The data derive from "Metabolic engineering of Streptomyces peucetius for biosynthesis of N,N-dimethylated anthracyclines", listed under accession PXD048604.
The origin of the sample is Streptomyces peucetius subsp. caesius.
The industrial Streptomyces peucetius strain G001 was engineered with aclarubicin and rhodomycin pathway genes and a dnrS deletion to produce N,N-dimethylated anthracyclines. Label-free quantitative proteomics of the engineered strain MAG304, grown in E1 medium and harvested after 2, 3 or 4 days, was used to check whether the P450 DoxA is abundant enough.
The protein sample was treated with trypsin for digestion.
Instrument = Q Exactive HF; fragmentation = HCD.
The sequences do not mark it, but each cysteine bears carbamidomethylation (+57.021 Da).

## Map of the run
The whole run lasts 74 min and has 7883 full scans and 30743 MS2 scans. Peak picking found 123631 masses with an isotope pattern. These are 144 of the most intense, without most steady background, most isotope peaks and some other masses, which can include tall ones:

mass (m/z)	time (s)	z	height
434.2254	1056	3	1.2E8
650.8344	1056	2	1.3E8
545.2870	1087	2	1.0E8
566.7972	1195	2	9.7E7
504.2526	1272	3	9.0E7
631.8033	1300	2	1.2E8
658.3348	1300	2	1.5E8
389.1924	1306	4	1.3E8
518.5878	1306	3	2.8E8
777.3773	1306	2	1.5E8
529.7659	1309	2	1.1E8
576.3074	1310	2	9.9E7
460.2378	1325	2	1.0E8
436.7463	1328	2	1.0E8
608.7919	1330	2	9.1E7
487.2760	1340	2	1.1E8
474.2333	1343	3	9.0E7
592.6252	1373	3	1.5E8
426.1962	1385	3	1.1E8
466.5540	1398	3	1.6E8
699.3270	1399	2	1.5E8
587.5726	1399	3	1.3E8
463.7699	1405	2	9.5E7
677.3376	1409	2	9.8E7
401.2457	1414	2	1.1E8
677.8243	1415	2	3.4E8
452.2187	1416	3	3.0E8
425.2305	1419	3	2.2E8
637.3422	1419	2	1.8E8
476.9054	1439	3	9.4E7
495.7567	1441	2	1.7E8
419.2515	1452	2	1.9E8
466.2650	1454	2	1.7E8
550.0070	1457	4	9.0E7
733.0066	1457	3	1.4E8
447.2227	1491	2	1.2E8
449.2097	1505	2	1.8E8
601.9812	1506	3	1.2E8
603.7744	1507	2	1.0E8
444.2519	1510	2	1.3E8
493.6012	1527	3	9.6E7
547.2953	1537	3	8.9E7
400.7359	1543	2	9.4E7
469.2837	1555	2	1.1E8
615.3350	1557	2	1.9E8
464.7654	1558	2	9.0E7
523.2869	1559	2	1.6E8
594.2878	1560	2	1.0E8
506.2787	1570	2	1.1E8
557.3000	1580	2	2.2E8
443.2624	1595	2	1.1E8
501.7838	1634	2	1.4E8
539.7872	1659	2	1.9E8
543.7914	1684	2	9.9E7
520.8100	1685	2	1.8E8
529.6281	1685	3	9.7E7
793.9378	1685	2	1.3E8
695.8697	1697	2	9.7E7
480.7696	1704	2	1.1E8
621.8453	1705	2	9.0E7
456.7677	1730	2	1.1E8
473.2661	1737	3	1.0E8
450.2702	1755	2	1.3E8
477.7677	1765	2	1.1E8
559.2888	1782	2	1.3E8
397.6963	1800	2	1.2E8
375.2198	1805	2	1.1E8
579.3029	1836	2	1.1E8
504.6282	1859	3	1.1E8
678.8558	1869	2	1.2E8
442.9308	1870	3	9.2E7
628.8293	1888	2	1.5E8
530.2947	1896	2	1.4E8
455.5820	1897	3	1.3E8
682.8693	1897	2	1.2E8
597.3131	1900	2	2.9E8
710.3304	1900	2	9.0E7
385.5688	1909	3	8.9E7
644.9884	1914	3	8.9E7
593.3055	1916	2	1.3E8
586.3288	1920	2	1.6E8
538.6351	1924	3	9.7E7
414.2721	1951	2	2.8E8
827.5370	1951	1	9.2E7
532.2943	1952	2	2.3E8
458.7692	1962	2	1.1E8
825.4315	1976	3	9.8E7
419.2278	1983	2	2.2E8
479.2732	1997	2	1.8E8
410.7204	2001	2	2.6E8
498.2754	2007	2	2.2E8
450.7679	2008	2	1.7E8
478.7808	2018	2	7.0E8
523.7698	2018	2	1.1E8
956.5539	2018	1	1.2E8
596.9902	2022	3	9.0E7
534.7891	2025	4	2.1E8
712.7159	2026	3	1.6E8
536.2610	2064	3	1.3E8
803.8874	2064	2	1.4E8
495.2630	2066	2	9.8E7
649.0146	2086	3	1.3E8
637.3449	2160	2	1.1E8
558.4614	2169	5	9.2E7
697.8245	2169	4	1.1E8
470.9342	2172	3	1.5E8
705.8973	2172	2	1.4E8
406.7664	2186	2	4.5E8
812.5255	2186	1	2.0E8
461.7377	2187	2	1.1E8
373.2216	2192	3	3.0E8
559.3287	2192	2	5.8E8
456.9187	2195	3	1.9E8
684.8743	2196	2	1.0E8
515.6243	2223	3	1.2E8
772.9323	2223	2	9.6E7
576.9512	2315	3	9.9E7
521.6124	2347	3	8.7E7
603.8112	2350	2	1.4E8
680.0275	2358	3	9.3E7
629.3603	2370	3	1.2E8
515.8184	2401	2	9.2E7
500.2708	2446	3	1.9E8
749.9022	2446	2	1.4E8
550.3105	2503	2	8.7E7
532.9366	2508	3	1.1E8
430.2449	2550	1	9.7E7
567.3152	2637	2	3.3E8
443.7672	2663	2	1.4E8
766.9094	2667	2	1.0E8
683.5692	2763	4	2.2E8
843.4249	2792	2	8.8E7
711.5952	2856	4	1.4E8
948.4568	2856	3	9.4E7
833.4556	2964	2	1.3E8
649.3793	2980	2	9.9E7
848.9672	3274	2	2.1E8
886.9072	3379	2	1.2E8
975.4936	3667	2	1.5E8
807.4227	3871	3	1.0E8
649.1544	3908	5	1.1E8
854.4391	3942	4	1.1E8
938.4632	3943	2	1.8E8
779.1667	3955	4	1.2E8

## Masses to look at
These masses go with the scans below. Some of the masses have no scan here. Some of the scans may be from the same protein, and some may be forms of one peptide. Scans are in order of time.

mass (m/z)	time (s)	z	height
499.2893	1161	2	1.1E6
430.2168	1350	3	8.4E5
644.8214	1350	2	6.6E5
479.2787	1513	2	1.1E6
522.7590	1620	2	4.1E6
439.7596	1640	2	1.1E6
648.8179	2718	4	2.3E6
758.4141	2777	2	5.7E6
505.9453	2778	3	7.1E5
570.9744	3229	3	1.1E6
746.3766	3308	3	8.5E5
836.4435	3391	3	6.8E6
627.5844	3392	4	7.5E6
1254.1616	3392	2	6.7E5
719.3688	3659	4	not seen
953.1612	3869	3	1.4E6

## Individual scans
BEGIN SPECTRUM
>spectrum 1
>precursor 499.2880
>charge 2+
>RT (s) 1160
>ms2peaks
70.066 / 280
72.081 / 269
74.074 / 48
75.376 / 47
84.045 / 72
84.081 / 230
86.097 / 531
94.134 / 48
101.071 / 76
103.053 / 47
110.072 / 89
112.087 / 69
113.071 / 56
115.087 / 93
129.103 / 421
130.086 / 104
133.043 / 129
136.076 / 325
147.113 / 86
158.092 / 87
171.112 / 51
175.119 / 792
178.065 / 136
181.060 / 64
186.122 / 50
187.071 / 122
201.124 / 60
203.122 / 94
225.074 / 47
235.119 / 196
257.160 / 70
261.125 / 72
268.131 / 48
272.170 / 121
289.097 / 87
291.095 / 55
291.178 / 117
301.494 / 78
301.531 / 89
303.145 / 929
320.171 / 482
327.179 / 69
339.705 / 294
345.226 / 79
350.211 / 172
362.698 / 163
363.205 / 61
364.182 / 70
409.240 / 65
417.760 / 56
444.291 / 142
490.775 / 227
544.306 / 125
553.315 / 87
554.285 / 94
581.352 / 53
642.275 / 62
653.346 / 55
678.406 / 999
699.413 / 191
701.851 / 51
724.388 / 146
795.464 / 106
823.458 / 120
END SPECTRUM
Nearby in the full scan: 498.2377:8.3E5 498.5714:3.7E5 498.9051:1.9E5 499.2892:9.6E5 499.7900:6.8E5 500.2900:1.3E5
Suggested sequence: YRPHVAVR
Estimated probability: 0.99
Could also be: nothing close
From: Putative cytochrome P450 (cyp0831, Q70AR7)
Fragment annotation: y1+ = 175.119, y3+ = 345.226, y4+ = 444.291, y5+ = 581.352, y5++ = 291.178, y6+ = 678.406, y6++ = 339.705, y7++ = 417.760, b2+ = 320.171, b4+ = 554.285, b5+ = 653.346, b5++ = 327.179, b6+ = 724.388, b6++ = 362.698, b7+ = 823.458, y1-NH3+ = 158.092, y2-NH3+ = 257.160, y7-NH3++ = 409.240, b2-NH3+ = 303.145, a7+ = 795.464, precursor-NH3++ = 490.775, int. VA = 171.112, int. PH = 235.119, imm P = 70.066, imm V = 72.081, imm H = 110.072, imm R-NH3 = 112.087, imm Y = 136.076

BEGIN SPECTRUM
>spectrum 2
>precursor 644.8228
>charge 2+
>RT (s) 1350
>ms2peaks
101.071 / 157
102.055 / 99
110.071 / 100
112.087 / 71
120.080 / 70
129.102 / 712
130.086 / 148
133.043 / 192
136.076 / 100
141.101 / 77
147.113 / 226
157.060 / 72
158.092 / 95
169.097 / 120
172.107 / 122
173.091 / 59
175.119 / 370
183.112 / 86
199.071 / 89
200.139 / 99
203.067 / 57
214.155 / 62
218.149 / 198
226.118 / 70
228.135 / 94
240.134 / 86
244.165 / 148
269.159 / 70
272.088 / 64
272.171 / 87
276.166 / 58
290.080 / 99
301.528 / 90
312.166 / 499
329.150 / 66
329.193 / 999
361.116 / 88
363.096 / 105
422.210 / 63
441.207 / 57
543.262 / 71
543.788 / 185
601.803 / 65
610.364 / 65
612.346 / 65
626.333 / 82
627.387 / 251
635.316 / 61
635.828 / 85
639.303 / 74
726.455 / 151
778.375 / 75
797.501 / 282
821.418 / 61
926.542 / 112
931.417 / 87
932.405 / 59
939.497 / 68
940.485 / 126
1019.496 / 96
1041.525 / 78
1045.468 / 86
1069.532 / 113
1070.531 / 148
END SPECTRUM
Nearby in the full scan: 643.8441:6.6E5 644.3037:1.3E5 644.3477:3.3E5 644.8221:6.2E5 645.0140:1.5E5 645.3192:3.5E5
Suggested sequence: SDCEAVLRNPK
Estimated probability: 0.99
Could also be: nothing close
From: Putative cytochrome P450 (cyp0831, Q70AR7)
Fragment annotation: y1+ = 147.113, y2+ = 244.165, y5+ = 627.387, y6+ = 726.455, y7+ = 797.501, y8+ = 926.542, y9++ = 543.788, b2+ = 203.067, b3+ = 363.096, b8+ = 931.417, b9+ = 1045.468, y1-H2O+ = 129.102, y1-NH3+ = 130.086, y5-NH3+ = 610.364, y9-NH3+ = 1069.532, int. CEA = 361.116, imm E = 102.055, imm R-NH3 = 112.087, imm C(cam) = 133.043, y9-NH3+ isotope = 1070.531

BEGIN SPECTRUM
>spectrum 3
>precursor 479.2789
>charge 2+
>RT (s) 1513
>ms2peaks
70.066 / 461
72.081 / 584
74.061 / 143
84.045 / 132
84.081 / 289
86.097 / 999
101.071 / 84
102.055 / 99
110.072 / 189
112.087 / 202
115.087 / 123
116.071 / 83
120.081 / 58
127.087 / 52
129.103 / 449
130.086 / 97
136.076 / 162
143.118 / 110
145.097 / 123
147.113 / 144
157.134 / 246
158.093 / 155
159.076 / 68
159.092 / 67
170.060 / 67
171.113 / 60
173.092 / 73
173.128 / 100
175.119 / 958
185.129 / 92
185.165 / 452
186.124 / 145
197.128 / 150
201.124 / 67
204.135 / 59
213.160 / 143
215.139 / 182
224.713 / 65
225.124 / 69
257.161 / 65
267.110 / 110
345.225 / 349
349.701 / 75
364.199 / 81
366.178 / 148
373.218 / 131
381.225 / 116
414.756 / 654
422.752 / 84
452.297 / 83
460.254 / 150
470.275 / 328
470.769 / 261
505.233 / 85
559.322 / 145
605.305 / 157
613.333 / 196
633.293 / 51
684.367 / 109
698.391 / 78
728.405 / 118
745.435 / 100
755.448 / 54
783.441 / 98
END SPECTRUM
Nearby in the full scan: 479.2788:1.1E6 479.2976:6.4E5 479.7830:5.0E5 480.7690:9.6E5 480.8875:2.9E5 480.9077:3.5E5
Suggested sequence: EIRVDAVR
Estimated probability: 0.99
Could also be: nothing close
From: Putative cytochrome P450 (cyp0831, Q70AR7)
Fragment annotation: y1+ = 175.119, y3+ = 345.225, y4+ = 460.254, y5+ = 559.322, y7++ = 414.756, b5+ = 613.333, b6+ = 684.367, b7+ = 783.441, y1-NH3+ = 158.093, y2-NH3+ = 257.161, y6-NH3+ = 698.391, y6-NH3++ = 349.701, b2-H2O+ = 225.124, b3-H2O+ = 381.225, a1+ = 102.055, a2+ = 215.139, a7+ = 755.448, precursor-H2O++ = 470.275, precursor-NH3++ = 470.769, int. AV-CO = 143.118, int. AV = 171.113, imm V = 72.081, imm E-H2O = 84.045, imm L/I = 86.097, imm R-NH3 = 112.087

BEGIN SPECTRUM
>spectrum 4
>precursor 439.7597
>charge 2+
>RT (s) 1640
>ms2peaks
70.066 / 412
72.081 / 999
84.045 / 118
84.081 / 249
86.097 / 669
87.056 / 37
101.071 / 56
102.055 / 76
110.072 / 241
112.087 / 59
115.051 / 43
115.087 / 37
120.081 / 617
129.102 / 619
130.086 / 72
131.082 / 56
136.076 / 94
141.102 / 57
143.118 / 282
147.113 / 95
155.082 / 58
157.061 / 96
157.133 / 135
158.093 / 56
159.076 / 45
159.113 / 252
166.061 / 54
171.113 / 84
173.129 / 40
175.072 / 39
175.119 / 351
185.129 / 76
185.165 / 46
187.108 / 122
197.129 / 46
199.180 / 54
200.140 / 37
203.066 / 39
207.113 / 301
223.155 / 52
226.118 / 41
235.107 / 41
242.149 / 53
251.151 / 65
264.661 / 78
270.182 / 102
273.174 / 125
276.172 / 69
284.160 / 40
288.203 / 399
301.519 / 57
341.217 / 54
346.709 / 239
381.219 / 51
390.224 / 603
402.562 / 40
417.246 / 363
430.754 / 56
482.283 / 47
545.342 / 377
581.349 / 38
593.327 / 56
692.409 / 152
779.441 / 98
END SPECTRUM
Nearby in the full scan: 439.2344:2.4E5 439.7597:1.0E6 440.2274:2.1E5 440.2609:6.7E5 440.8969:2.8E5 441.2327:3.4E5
Suggested sequence: VSFKEIR
Estimated probability: 0.99
Could also be: nothing close
From: Putative cytochrome P450 (cyp0831, Q70AR7)
Fragment annotation: y1+ = 175.119, y2+ = 288.203, y3+ = 417.246, y4+ = 545.342, y4++ = 273.174, y5+ = 692.409, y5++ = 346.709, y6+ = 779.441, y6++ = 390.224, b2+ = 187.108, y1-NH3+ = 158.093, y4-NH3++ = 264.661, y6-H2O++ = 381.219, a2+ = 159.113, precursor-H2O++ = 430.754, int. SF-CO = 207.113, int. SF = 235.107, int. FK = 276.172, imm V = 72.081, imm E-H2O = 84.045, imm K-NH3 = 84.081, imm L/I = 86.097, imm E = 102.055, imm R-NH3 = 112.087, imm F = 120.081

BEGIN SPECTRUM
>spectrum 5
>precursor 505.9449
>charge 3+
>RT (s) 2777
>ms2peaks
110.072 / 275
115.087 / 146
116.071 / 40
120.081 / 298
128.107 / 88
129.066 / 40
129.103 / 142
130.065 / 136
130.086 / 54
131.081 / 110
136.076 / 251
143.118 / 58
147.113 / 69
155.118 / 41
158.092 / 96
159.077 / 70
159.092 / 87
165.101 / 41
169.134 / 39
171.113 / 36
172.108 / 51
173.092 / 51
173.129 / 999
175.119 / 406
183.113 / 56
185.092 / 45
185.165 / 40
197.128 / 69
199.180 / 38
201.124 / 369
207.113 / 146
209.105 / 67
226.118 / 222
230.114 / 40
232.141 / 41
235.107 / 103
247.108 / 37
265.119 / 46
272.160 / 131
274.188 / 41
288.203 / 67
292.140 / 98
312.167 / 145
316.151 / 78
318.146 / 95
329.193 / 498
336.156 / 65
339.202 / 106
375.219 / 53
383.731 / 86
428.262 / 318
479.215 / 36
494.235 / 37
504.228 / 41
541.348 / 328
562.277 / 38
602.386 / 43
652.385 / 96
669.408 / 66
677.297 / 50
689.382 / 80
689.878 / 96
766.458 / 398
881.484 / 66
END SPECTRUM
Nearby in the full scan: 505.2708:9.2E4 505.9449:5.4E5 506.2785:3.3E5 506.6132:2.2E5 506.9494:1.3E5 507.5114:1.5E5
Suggested sequence: SIAYTVDPQLVPGR
Estimated probability: 0.99
Could also be: nothing close
From: Putative cytochrome P450 (cyp0831, Q70AR7)
Fragment annotation: y1+ = 175.119, y2+ = 232.141, y3+ = 329.193, y3++ = 165.101, y4+ = 428.262, y5+ = 541.348, y6+ = 669.408, y7+ = 766.458, y7++ = 383.731, y8+ = 881.484, b2+ = 201.124, b3+ = 272.160, y1-NH3+ = 158.092, y3-NH3+ = 312.167, y7-NH3++ = 375.219, b2-H2O+ = 183.113, a2+ = 173.129, int. VP-CO = 169.134, int. VP = 197.128, int. AY-CO = 207.113, int. PQ = 226.118, int. AY = 235.107, int. YT-H2O = 247.108, int. YT = 265.119, int. TVD = 316.151, int. AYT-H2O = 318.146, int. AYT = 336.156, int. PQL = 339.202, int. YTVD = 479.215, imm Y = 136.076

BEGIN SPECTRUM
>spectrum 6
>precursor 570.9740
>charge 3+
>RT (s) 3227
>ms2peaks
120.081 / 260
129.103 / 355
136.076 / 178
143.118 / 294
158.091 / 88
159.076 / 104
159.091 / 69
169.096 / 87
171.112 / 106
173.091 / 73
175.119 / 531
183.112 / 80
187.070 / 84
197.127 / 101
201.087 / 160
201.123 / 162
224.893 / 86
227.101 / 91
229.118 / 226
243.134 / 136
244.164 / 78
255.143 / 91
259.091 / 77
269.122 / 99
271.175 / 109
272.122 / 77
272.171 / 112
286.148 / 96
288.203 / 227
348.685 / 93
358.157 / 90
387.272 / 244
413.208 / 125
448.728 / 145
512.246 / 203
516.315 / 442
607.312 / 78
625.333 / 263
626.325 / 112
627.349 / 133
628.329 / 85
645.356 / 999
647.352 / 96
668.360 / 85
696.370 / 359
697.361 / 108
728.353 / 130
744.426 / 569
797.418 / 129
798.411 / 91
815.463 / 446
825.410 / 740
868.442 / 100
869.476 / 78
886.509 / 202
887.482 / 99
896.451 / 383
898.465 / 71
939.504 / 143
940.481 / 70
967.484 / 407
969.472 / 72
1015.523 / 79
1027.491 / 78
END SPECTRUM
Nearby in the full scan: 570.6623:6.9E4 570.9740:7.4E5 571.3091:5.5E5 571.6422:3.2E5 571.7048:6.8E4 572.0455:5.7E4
Suggested sequence: ERPELAEAAVEEVLR
Estimated probability: 0.99
Could also be: nothing close
From: Putative cytochrome P450 (cyp0831, Q70AR7)
Fragment annotation: y1+ = 175.119, y2+ = 288.203, y3+ = 387.272, y4+ = 516.315, y5+ = 645.356, y6+ = 744.426, y7+ = 815.463, y8+ = 886.509, b2+ = 286.148, b4+ = 512.246, b5+ = 625.333, b6+ = 696.370, b6++ = 348.685, b7+ = 825.410, b7++ = 413.208, b8+ = 896.451, b8++ = 448.728, b9+ = 967.484, y1-NH3+ = 158.091, y2-NH3+ = 271.175, y5-H2O+ = 627.349, y5-NH3+ = 628.329, y8-NH3+ = 869.476, b2-NH3+ = 269.122, a7+ = 797.418, int. AV-CO = 143.118, int. AV = 171.112, int. AE-CO = 173.091, int. AE = 201.087, int. VE-CO = 201.123, int. PE = 227.101, int. VE = 229.118, int. EL = 243.134, int. EE = 259.091, int. AEA = 272.122

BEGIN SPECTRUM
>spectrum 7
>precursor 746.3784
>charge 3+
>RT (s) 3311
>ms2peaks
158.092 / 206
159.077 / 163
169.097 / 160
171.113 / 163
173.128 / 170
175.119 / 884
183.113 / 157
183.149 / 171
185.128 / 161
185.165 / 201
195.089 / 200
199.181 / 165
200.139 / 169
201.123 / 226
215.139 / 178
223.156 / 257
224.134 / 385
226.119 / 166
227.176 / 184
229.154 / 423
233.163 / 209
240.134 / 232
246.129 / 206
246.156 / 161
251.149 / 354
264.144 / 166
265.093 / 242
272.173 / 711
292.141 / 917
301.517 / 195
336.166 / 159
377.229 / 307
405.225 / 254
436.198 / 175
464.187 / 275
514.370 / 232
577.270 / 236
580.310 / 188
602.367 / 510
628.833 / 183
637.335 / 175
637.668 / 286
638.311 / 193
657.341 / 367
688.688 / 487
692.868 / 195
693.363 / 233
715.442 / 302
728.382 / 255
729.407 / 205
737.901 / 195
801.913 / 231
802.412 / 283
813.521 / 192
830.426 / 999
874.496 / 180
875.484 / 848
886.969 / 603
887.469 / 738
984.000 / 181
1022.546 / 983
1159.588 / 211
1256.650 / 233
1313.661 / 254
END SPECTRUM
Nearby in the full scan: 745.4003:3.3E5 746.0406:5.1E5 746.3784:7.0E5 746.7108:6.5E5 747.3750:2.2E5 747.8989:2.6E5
Suggested sequence: GDPGHLGFAAGPHFCLGSVLAR as its M+1 isotope
Estimated probability: 0.99
Could also be: nothing close
From: Putative cytochrome P450 (cyp0831, Q70AR7)
Fragment annotation: y1+ = 175.119, y2+ = 246.156, y6+ = 602.367, y7+ = 715.442, y8+ = 875.484, y9+ = 1022.546, y10+ = 1159.588, y10++ = 580.310, y11+ = 1256.650, y11++ = 628.833, y12+ = 1313.661, y12++ = 657.341, y13++ = 692.868, y14++ = 728.382, y15++ = 801.913, y16++ = 830.426, y17++ = 886.969, y19++ = 984.000, y20+++ = 688.688, b5+ = 464.187, b6+ = 577.270, y1-NH3+ = 158.092, int. LG = 171.113, int. LA = 185.128, int. GH = 195.089, int. HL-CO = 223.156, int. AGP = 226.119, int. HL = 251.149, int. PGH = 292.141, int. PGHL = 405.225, y15++ isotope = 802.412, y17++ isotope = 887.469

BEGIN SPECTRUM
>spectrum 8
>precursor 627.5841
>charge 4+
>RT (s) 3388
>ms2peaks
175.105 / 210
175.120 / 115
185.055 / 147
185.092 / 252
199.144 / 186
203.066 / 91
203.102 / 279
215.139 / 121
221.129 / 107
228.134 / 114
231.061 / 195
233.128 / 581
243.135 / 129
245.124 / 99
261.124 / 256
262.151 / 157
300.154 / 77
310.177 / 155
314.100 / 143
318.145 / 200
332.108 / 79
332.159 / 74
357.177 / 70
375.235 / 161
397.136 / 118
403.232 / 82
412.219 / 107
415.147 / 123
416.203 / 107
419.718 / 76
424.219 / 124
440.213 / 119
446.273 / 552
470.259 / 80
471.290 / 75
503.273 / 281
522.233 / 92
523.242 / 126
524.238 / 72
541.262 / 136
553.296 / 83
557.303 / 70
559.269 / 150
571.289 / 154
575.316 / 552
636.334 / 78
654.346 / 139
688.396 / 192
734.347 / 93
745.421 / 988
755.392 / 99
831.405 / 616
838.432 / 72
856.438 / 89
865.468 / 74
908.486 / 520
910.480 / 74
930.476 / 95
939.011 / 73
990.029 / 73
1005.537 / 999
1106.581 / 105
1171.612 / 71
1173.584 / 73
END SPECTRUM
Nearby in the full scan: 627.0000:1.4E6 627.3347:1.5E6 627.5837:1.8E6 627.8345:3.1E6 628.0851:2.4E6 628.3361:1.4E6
Suggested sequence: VVDDTTFTITLKDKVPYFNYK
Estimated probability: 0.90
Could also be: nothing close
Fragment annotation: y2+ = 310.177, y3+ = 424.219, y4+ = 571.289, y5+ = 734.347, y6+ = 831.405, y6++ = 416.203, y7+ = 930.476, y9+ = 1173.584, y14++ = 865.468, y15++ = 939.011, b2+ = 199.144
Probable co-eluting peptide: TTGGLELTTPYGLEAISR [z=3] - y1+ = 175.120, b2+ = 203.102, y2+ = 262.151, y3+ = 375.235, y4+ = 446.273, b6+ = 559.269, y5+ = 575.316, y6+ = 688.396, y7+ = 745.421, y8+ = 908.486, y9+ = 1005.537, y10+ = 1106.581

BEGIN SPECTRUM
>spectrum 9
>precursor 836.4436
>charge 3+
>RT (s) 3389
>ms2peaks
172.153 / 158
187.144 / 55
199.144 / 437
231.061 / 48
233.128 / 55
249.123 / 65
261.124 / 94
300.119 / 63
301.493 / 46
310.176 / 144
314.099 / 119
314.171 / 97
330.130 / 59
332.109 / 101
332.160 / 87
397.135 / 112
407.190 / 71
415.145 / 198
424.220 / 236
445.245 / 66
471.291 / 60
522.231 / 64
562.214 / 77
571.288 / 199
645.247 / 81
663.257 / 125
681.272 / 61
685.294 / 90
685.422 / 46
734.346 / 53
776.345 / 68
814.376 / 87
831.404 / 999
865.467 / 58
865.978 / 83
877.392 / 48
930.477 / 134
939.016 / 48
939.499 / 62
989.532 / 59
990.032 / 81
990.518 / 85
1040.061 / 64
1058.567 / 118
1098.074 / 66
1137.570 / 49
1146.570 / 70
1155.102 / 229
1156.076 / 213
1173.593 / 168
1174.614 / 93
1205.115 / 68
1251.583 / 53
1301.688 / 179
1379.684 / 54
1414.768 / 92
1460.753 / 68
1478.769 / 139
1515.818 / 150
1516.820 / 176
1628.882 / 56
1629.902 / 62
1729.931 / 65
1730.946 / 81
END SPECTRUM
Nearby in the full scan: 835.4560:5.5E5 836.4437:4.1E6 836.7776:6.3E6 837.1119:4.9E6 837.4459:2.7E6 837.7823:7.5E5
Same neutral mass as scan 8, at another charge and at about the same time. Recurring here: scan 8's y2+, y3+, y4+, y5+, y6+, y7+, y9+ and y15++.
Suggested sequence: VVDDTTFTITLKDKVPYFNYK
Estimated probability: 0.99
Could also be: nothing close
Fragment annotation: y2+ = 310.176, y3+ = 424.220, y4+ = 571.288, y5+ = 734.346, y6+ = 831.404, y7+ = 930.477, y8+ = 1058.567, y9+ = 1173.593, y10+ = 1301.688, y11+ = 1414.768, y12+ = 1515.818, y14+ = 1729.931, y15++ = 939.016, y16++ = 989.532, y17++ = 1040.061, y19++ = 1155.102, b2+ = 199.144, b3+ = 314.171, y3-NH3+ = 407.190, y6-NH3+ = 814.376, y19-NH3++ = 1146.570, int. DD = 231.061, int. PY-CO = 233.128, int. TF = 249.123, int. PY = 261.124, int. DDT-H2O = 314.099, int. VDD = 330.130, int. DDT = 332.109, int. KDKV = 471.291, int. PYFN = 522.231, int. PYFNY = 685.294, y16++ isotope = 990.032, y12+ isotope = 1516.820, y14+ isotope = 1730.946

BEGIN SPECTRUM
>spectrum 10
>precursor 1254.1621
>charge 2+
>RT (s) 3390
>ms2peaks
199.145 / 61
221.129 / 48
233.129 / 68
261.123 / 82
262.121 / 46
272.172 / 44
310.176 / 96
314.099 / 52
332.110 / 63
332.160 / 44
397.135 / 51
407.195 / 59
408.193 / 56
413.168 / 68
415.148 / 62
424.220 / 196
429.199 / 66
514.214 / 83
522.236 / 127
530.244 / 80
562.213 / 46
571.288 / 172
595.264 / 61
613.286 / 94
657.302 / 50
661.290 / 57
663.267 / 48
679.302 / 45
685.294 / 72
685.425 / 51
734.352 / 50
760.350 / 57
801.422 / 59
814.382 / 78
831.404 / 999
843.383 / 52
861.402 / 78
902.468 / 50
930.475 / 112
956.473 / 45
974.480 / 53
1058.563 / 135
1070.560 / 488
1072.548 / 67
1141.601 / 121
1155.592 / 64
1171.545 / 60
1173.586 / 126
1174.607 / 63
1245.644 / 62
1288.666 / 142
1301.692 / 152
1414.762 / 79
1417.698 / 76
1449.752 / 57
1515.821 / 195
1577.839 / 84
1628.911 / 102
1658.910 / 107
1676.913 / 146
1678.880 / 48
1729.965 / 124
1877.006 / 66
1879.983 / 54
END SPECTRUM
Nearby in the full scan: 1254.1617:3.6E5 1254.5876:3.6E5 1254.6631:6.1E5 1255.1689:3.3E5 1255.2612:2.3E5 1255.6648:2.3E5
Same neutral mass as scan 9, at another charge and at about the same time. The peaks in common include that scan's y6+, y7+, y8+, y9+, y10+, y11+, y12+ and y14+.
Suggested sequence: VVDDTTFTITLKDKVPYFNYK
Estimated probability: 0.99
Could also be: nothing close
Fragment annotation: y2+ = 310.176, y3+ = 424.220, y4+ = 571.288, y5+ = 734.352, y6+ = 831.404, y7+ = 930.475, y8+ = 1058.563, y9+ = 1173.586, y10+ = 1301.692, y11+ = 1414.762, y12+ = 1515.821, y13+ = 1628.911, y14+ = 1729.965, y15+ = 1877.006, b2+ = 199.145, b4+ = 429.199, b5+ = 530.244, b13+ = 1449.752, b14+ = 1577.839, b15+ = 1676.913, y3-NH3+ = 407.195, y6-NH3+ = 814.382, y9-H2O+ = 1155.592, b6-H2O+ = 613.286, b7-H2O+ = 760.350, b8-H2O+ = 861.402, b9-H2O+ = 974.480, b15-H2O+ = 1658.910, precursor-NH3++ = 1245.644, int. PY-CO = 233.129, int. PY = 261.123, int. FN = 262.121, int. DDT-H2O = 314.099, int. DDT = 332.110, int. PYF = 408.193, int. PYFN = 522.236, int. PYFNY = 685.294

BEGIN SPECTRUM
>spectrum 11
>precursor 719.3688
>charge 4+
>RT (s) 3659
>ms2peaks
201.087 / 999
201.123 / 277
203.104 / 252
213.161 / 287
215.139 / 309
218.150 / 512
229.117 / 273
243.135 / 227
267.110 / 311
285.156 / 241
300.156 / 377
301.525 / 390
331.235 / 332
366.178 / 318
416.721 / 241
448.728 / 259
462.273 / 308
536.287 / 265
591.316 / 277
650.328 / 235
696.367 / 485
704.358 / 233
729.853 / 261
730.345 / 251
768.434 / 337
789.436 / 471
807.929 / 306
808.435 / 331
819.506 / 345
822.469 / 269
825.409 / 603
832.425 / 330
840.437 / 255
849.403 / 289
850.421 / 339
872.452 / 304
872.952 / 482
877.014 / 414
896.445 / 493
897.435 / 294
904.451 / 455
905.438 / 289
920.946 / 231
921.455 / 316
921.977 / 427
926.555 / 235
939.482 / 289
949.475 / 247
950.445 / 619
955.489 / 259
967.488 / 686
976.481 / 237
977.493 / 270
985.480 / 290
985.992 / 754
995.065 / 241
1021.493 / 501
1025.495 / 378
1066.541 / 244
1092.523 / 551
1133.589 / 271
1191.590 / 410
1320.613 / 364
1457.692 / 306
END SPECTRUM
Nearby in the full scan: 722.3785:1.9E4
Suggested sequence: ERPELAEAAVEEVLRYDAPAQM[+15.9949]ITR as its M+1 isotope
Estimated probability: 0.90
Could also be: nothing close
From: Putative cytochrome P450 (cyp0831, Q70AR7)
Fragment annotation: y4+ = 536.287, y7+ = 832.425, y7++ = 416.721, y15++ = 904.451, b6+ = 696.367, b7+ = 825.409, b8+ = 896.445, b8++ = 448.728, b9+ = 967.488, b10+ = 1066.541, b17++ = 985.992, y7-CH4SO+ = 768.434, y15-CH4SO++ = 872.452, b3-NH3+ = 366.178, b9-H2O+ = 949.475, b9-NH3+ = 950.445, a9+ = 939.482, int. AVE = 300.156, y15-CH4SO++ isotope = 872.952

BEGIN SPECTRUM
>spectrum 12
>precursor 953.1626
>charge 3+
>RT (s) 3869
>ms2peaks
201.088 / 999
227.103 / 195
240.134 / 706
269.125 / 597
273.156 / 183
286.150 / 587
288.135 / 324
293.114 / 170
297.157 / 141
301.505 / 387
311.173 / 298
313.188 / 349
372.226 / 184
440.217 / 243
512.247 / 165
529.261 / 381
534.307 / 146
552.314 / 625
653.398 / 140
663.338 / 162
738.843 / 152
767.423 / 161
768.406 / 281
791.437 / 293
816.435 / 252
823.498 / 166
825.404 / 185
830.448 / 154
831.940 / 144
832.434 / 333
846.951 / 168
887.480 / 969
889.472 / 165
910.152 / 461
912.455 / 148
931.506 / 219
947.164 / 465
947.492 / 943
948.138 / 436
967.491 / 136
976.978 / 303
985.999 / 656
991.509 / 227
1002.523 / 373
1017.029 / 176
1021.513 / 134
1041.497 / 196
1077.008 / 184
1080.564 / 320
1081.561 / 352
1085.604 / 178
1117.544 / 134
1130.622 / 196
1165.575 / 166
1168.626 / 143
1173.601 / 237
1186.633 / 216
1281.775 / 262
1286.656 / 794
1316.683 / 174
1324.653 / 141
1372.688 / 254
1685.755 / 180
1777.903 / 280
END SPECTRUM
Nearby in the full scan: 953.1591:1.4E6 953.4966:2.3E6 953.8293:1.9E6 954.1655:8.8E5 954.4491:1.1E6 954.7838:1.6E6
Relative to scan 6, this peptide measures about 1146.57 Da heavier. Recurring here: that scan's b2+, b4+, b7+ and b9+.
Suggested sequence: ERPELAEAAVEEVLRYDAPAQMITR
Estimated probability: 0.90
Could also be: nothing close
From: Putative cytochrome P450 (cyp0831, Q70AR7)
Fragment annotation: y7+ = 816.435, y8+ = 887.480, y9+ = 1002.523, y10+ = 1165.575, y13++ = 767.423, y14++ = 831.940, y18++ = 1017.029, y19++ = 1081.561, y21++ = 1173.601, y23++ = 1286.656, b2+ = 286.150, b4+ = 512.247, b7+ = 825.404, b9+ = 967.491, b12+ = 1324.653, b15++ = 846.951, b17++ = 985.999, b18++ = 1021.513, y3-NH3+ = 372.226, b2-NH3+ = 269.125, b8-NH3++ = 440.217, b17-H2O++ = 976.978, precursor-H2O+++ = 947.164, precursor-NH3+++ = 947.492, int. AE = 201.088, int. PE = 227.103, int. APA = 240.134, int. PAQ = 297.157

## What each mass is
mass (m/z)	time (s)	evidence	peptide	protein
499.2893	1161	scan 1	YRPHVAVR	Putative cytochrome P450 (Q70AR7)
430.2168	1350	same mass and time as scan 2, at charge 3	SDCEAVLRNPK	Putative cytochrome P450 (Q70AR7)
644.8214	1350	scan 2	SDCEAVLRNPK	Putative cytochrome P450 (Q70AR7)
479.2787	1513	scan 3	EIRVDAVR	Putative cytochrome P450 (Q70AR7)
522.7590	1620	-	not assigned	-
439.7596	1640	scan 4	VSFKEIR	Putative cytochrome P450 (Q70AR7)
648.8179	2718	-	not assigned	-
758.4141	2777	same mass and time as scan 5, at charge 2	SIAYTVDPQLVPGR	Putative cytochrome P450 (Q70AR7)
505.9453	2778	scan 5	SIAYTVDPQLVPGR	Putative cytochrome P450 (Q70AR7)
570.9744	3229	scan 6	ERPELAEAAVEEVLR	Putative cytochrome P450 (Q70AR7)
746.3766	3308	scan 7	GDPGHLGFAAGPHFCLGSVLAR as its M+1 isotope	Putative cytochrome P450 (Q70AR7)
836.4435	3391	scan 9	VVDDTTFTITLKDKVPYFNYK	-
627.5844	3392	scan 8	VVDDTTFTITLKDKVPYFNYK	-
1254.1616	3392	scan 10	VVDDTTFTITLKDKVPYFNYK	-
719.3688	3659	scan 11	ERPELAEAAVEEVLRYDAPAQM[+15.9949]ITR as its M+1 isotope	Putative cytochrome P450 (Q70AR7)
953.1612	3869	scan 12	ERPELAEAAVEEVLRYDAPAQMITR	Putative cytochrome P450 (Q70AR7)

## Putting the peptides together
- Scans 1, 2, 3, 4, 5, 6, 7, 11 and 12: 8 peptides of Putative cytochrome P450 (cyp0831, Q70AR7). These scans cover residues 48-58, 161-174, 266-290, 334-355, 381-388 and 395-406 of its 419 residues.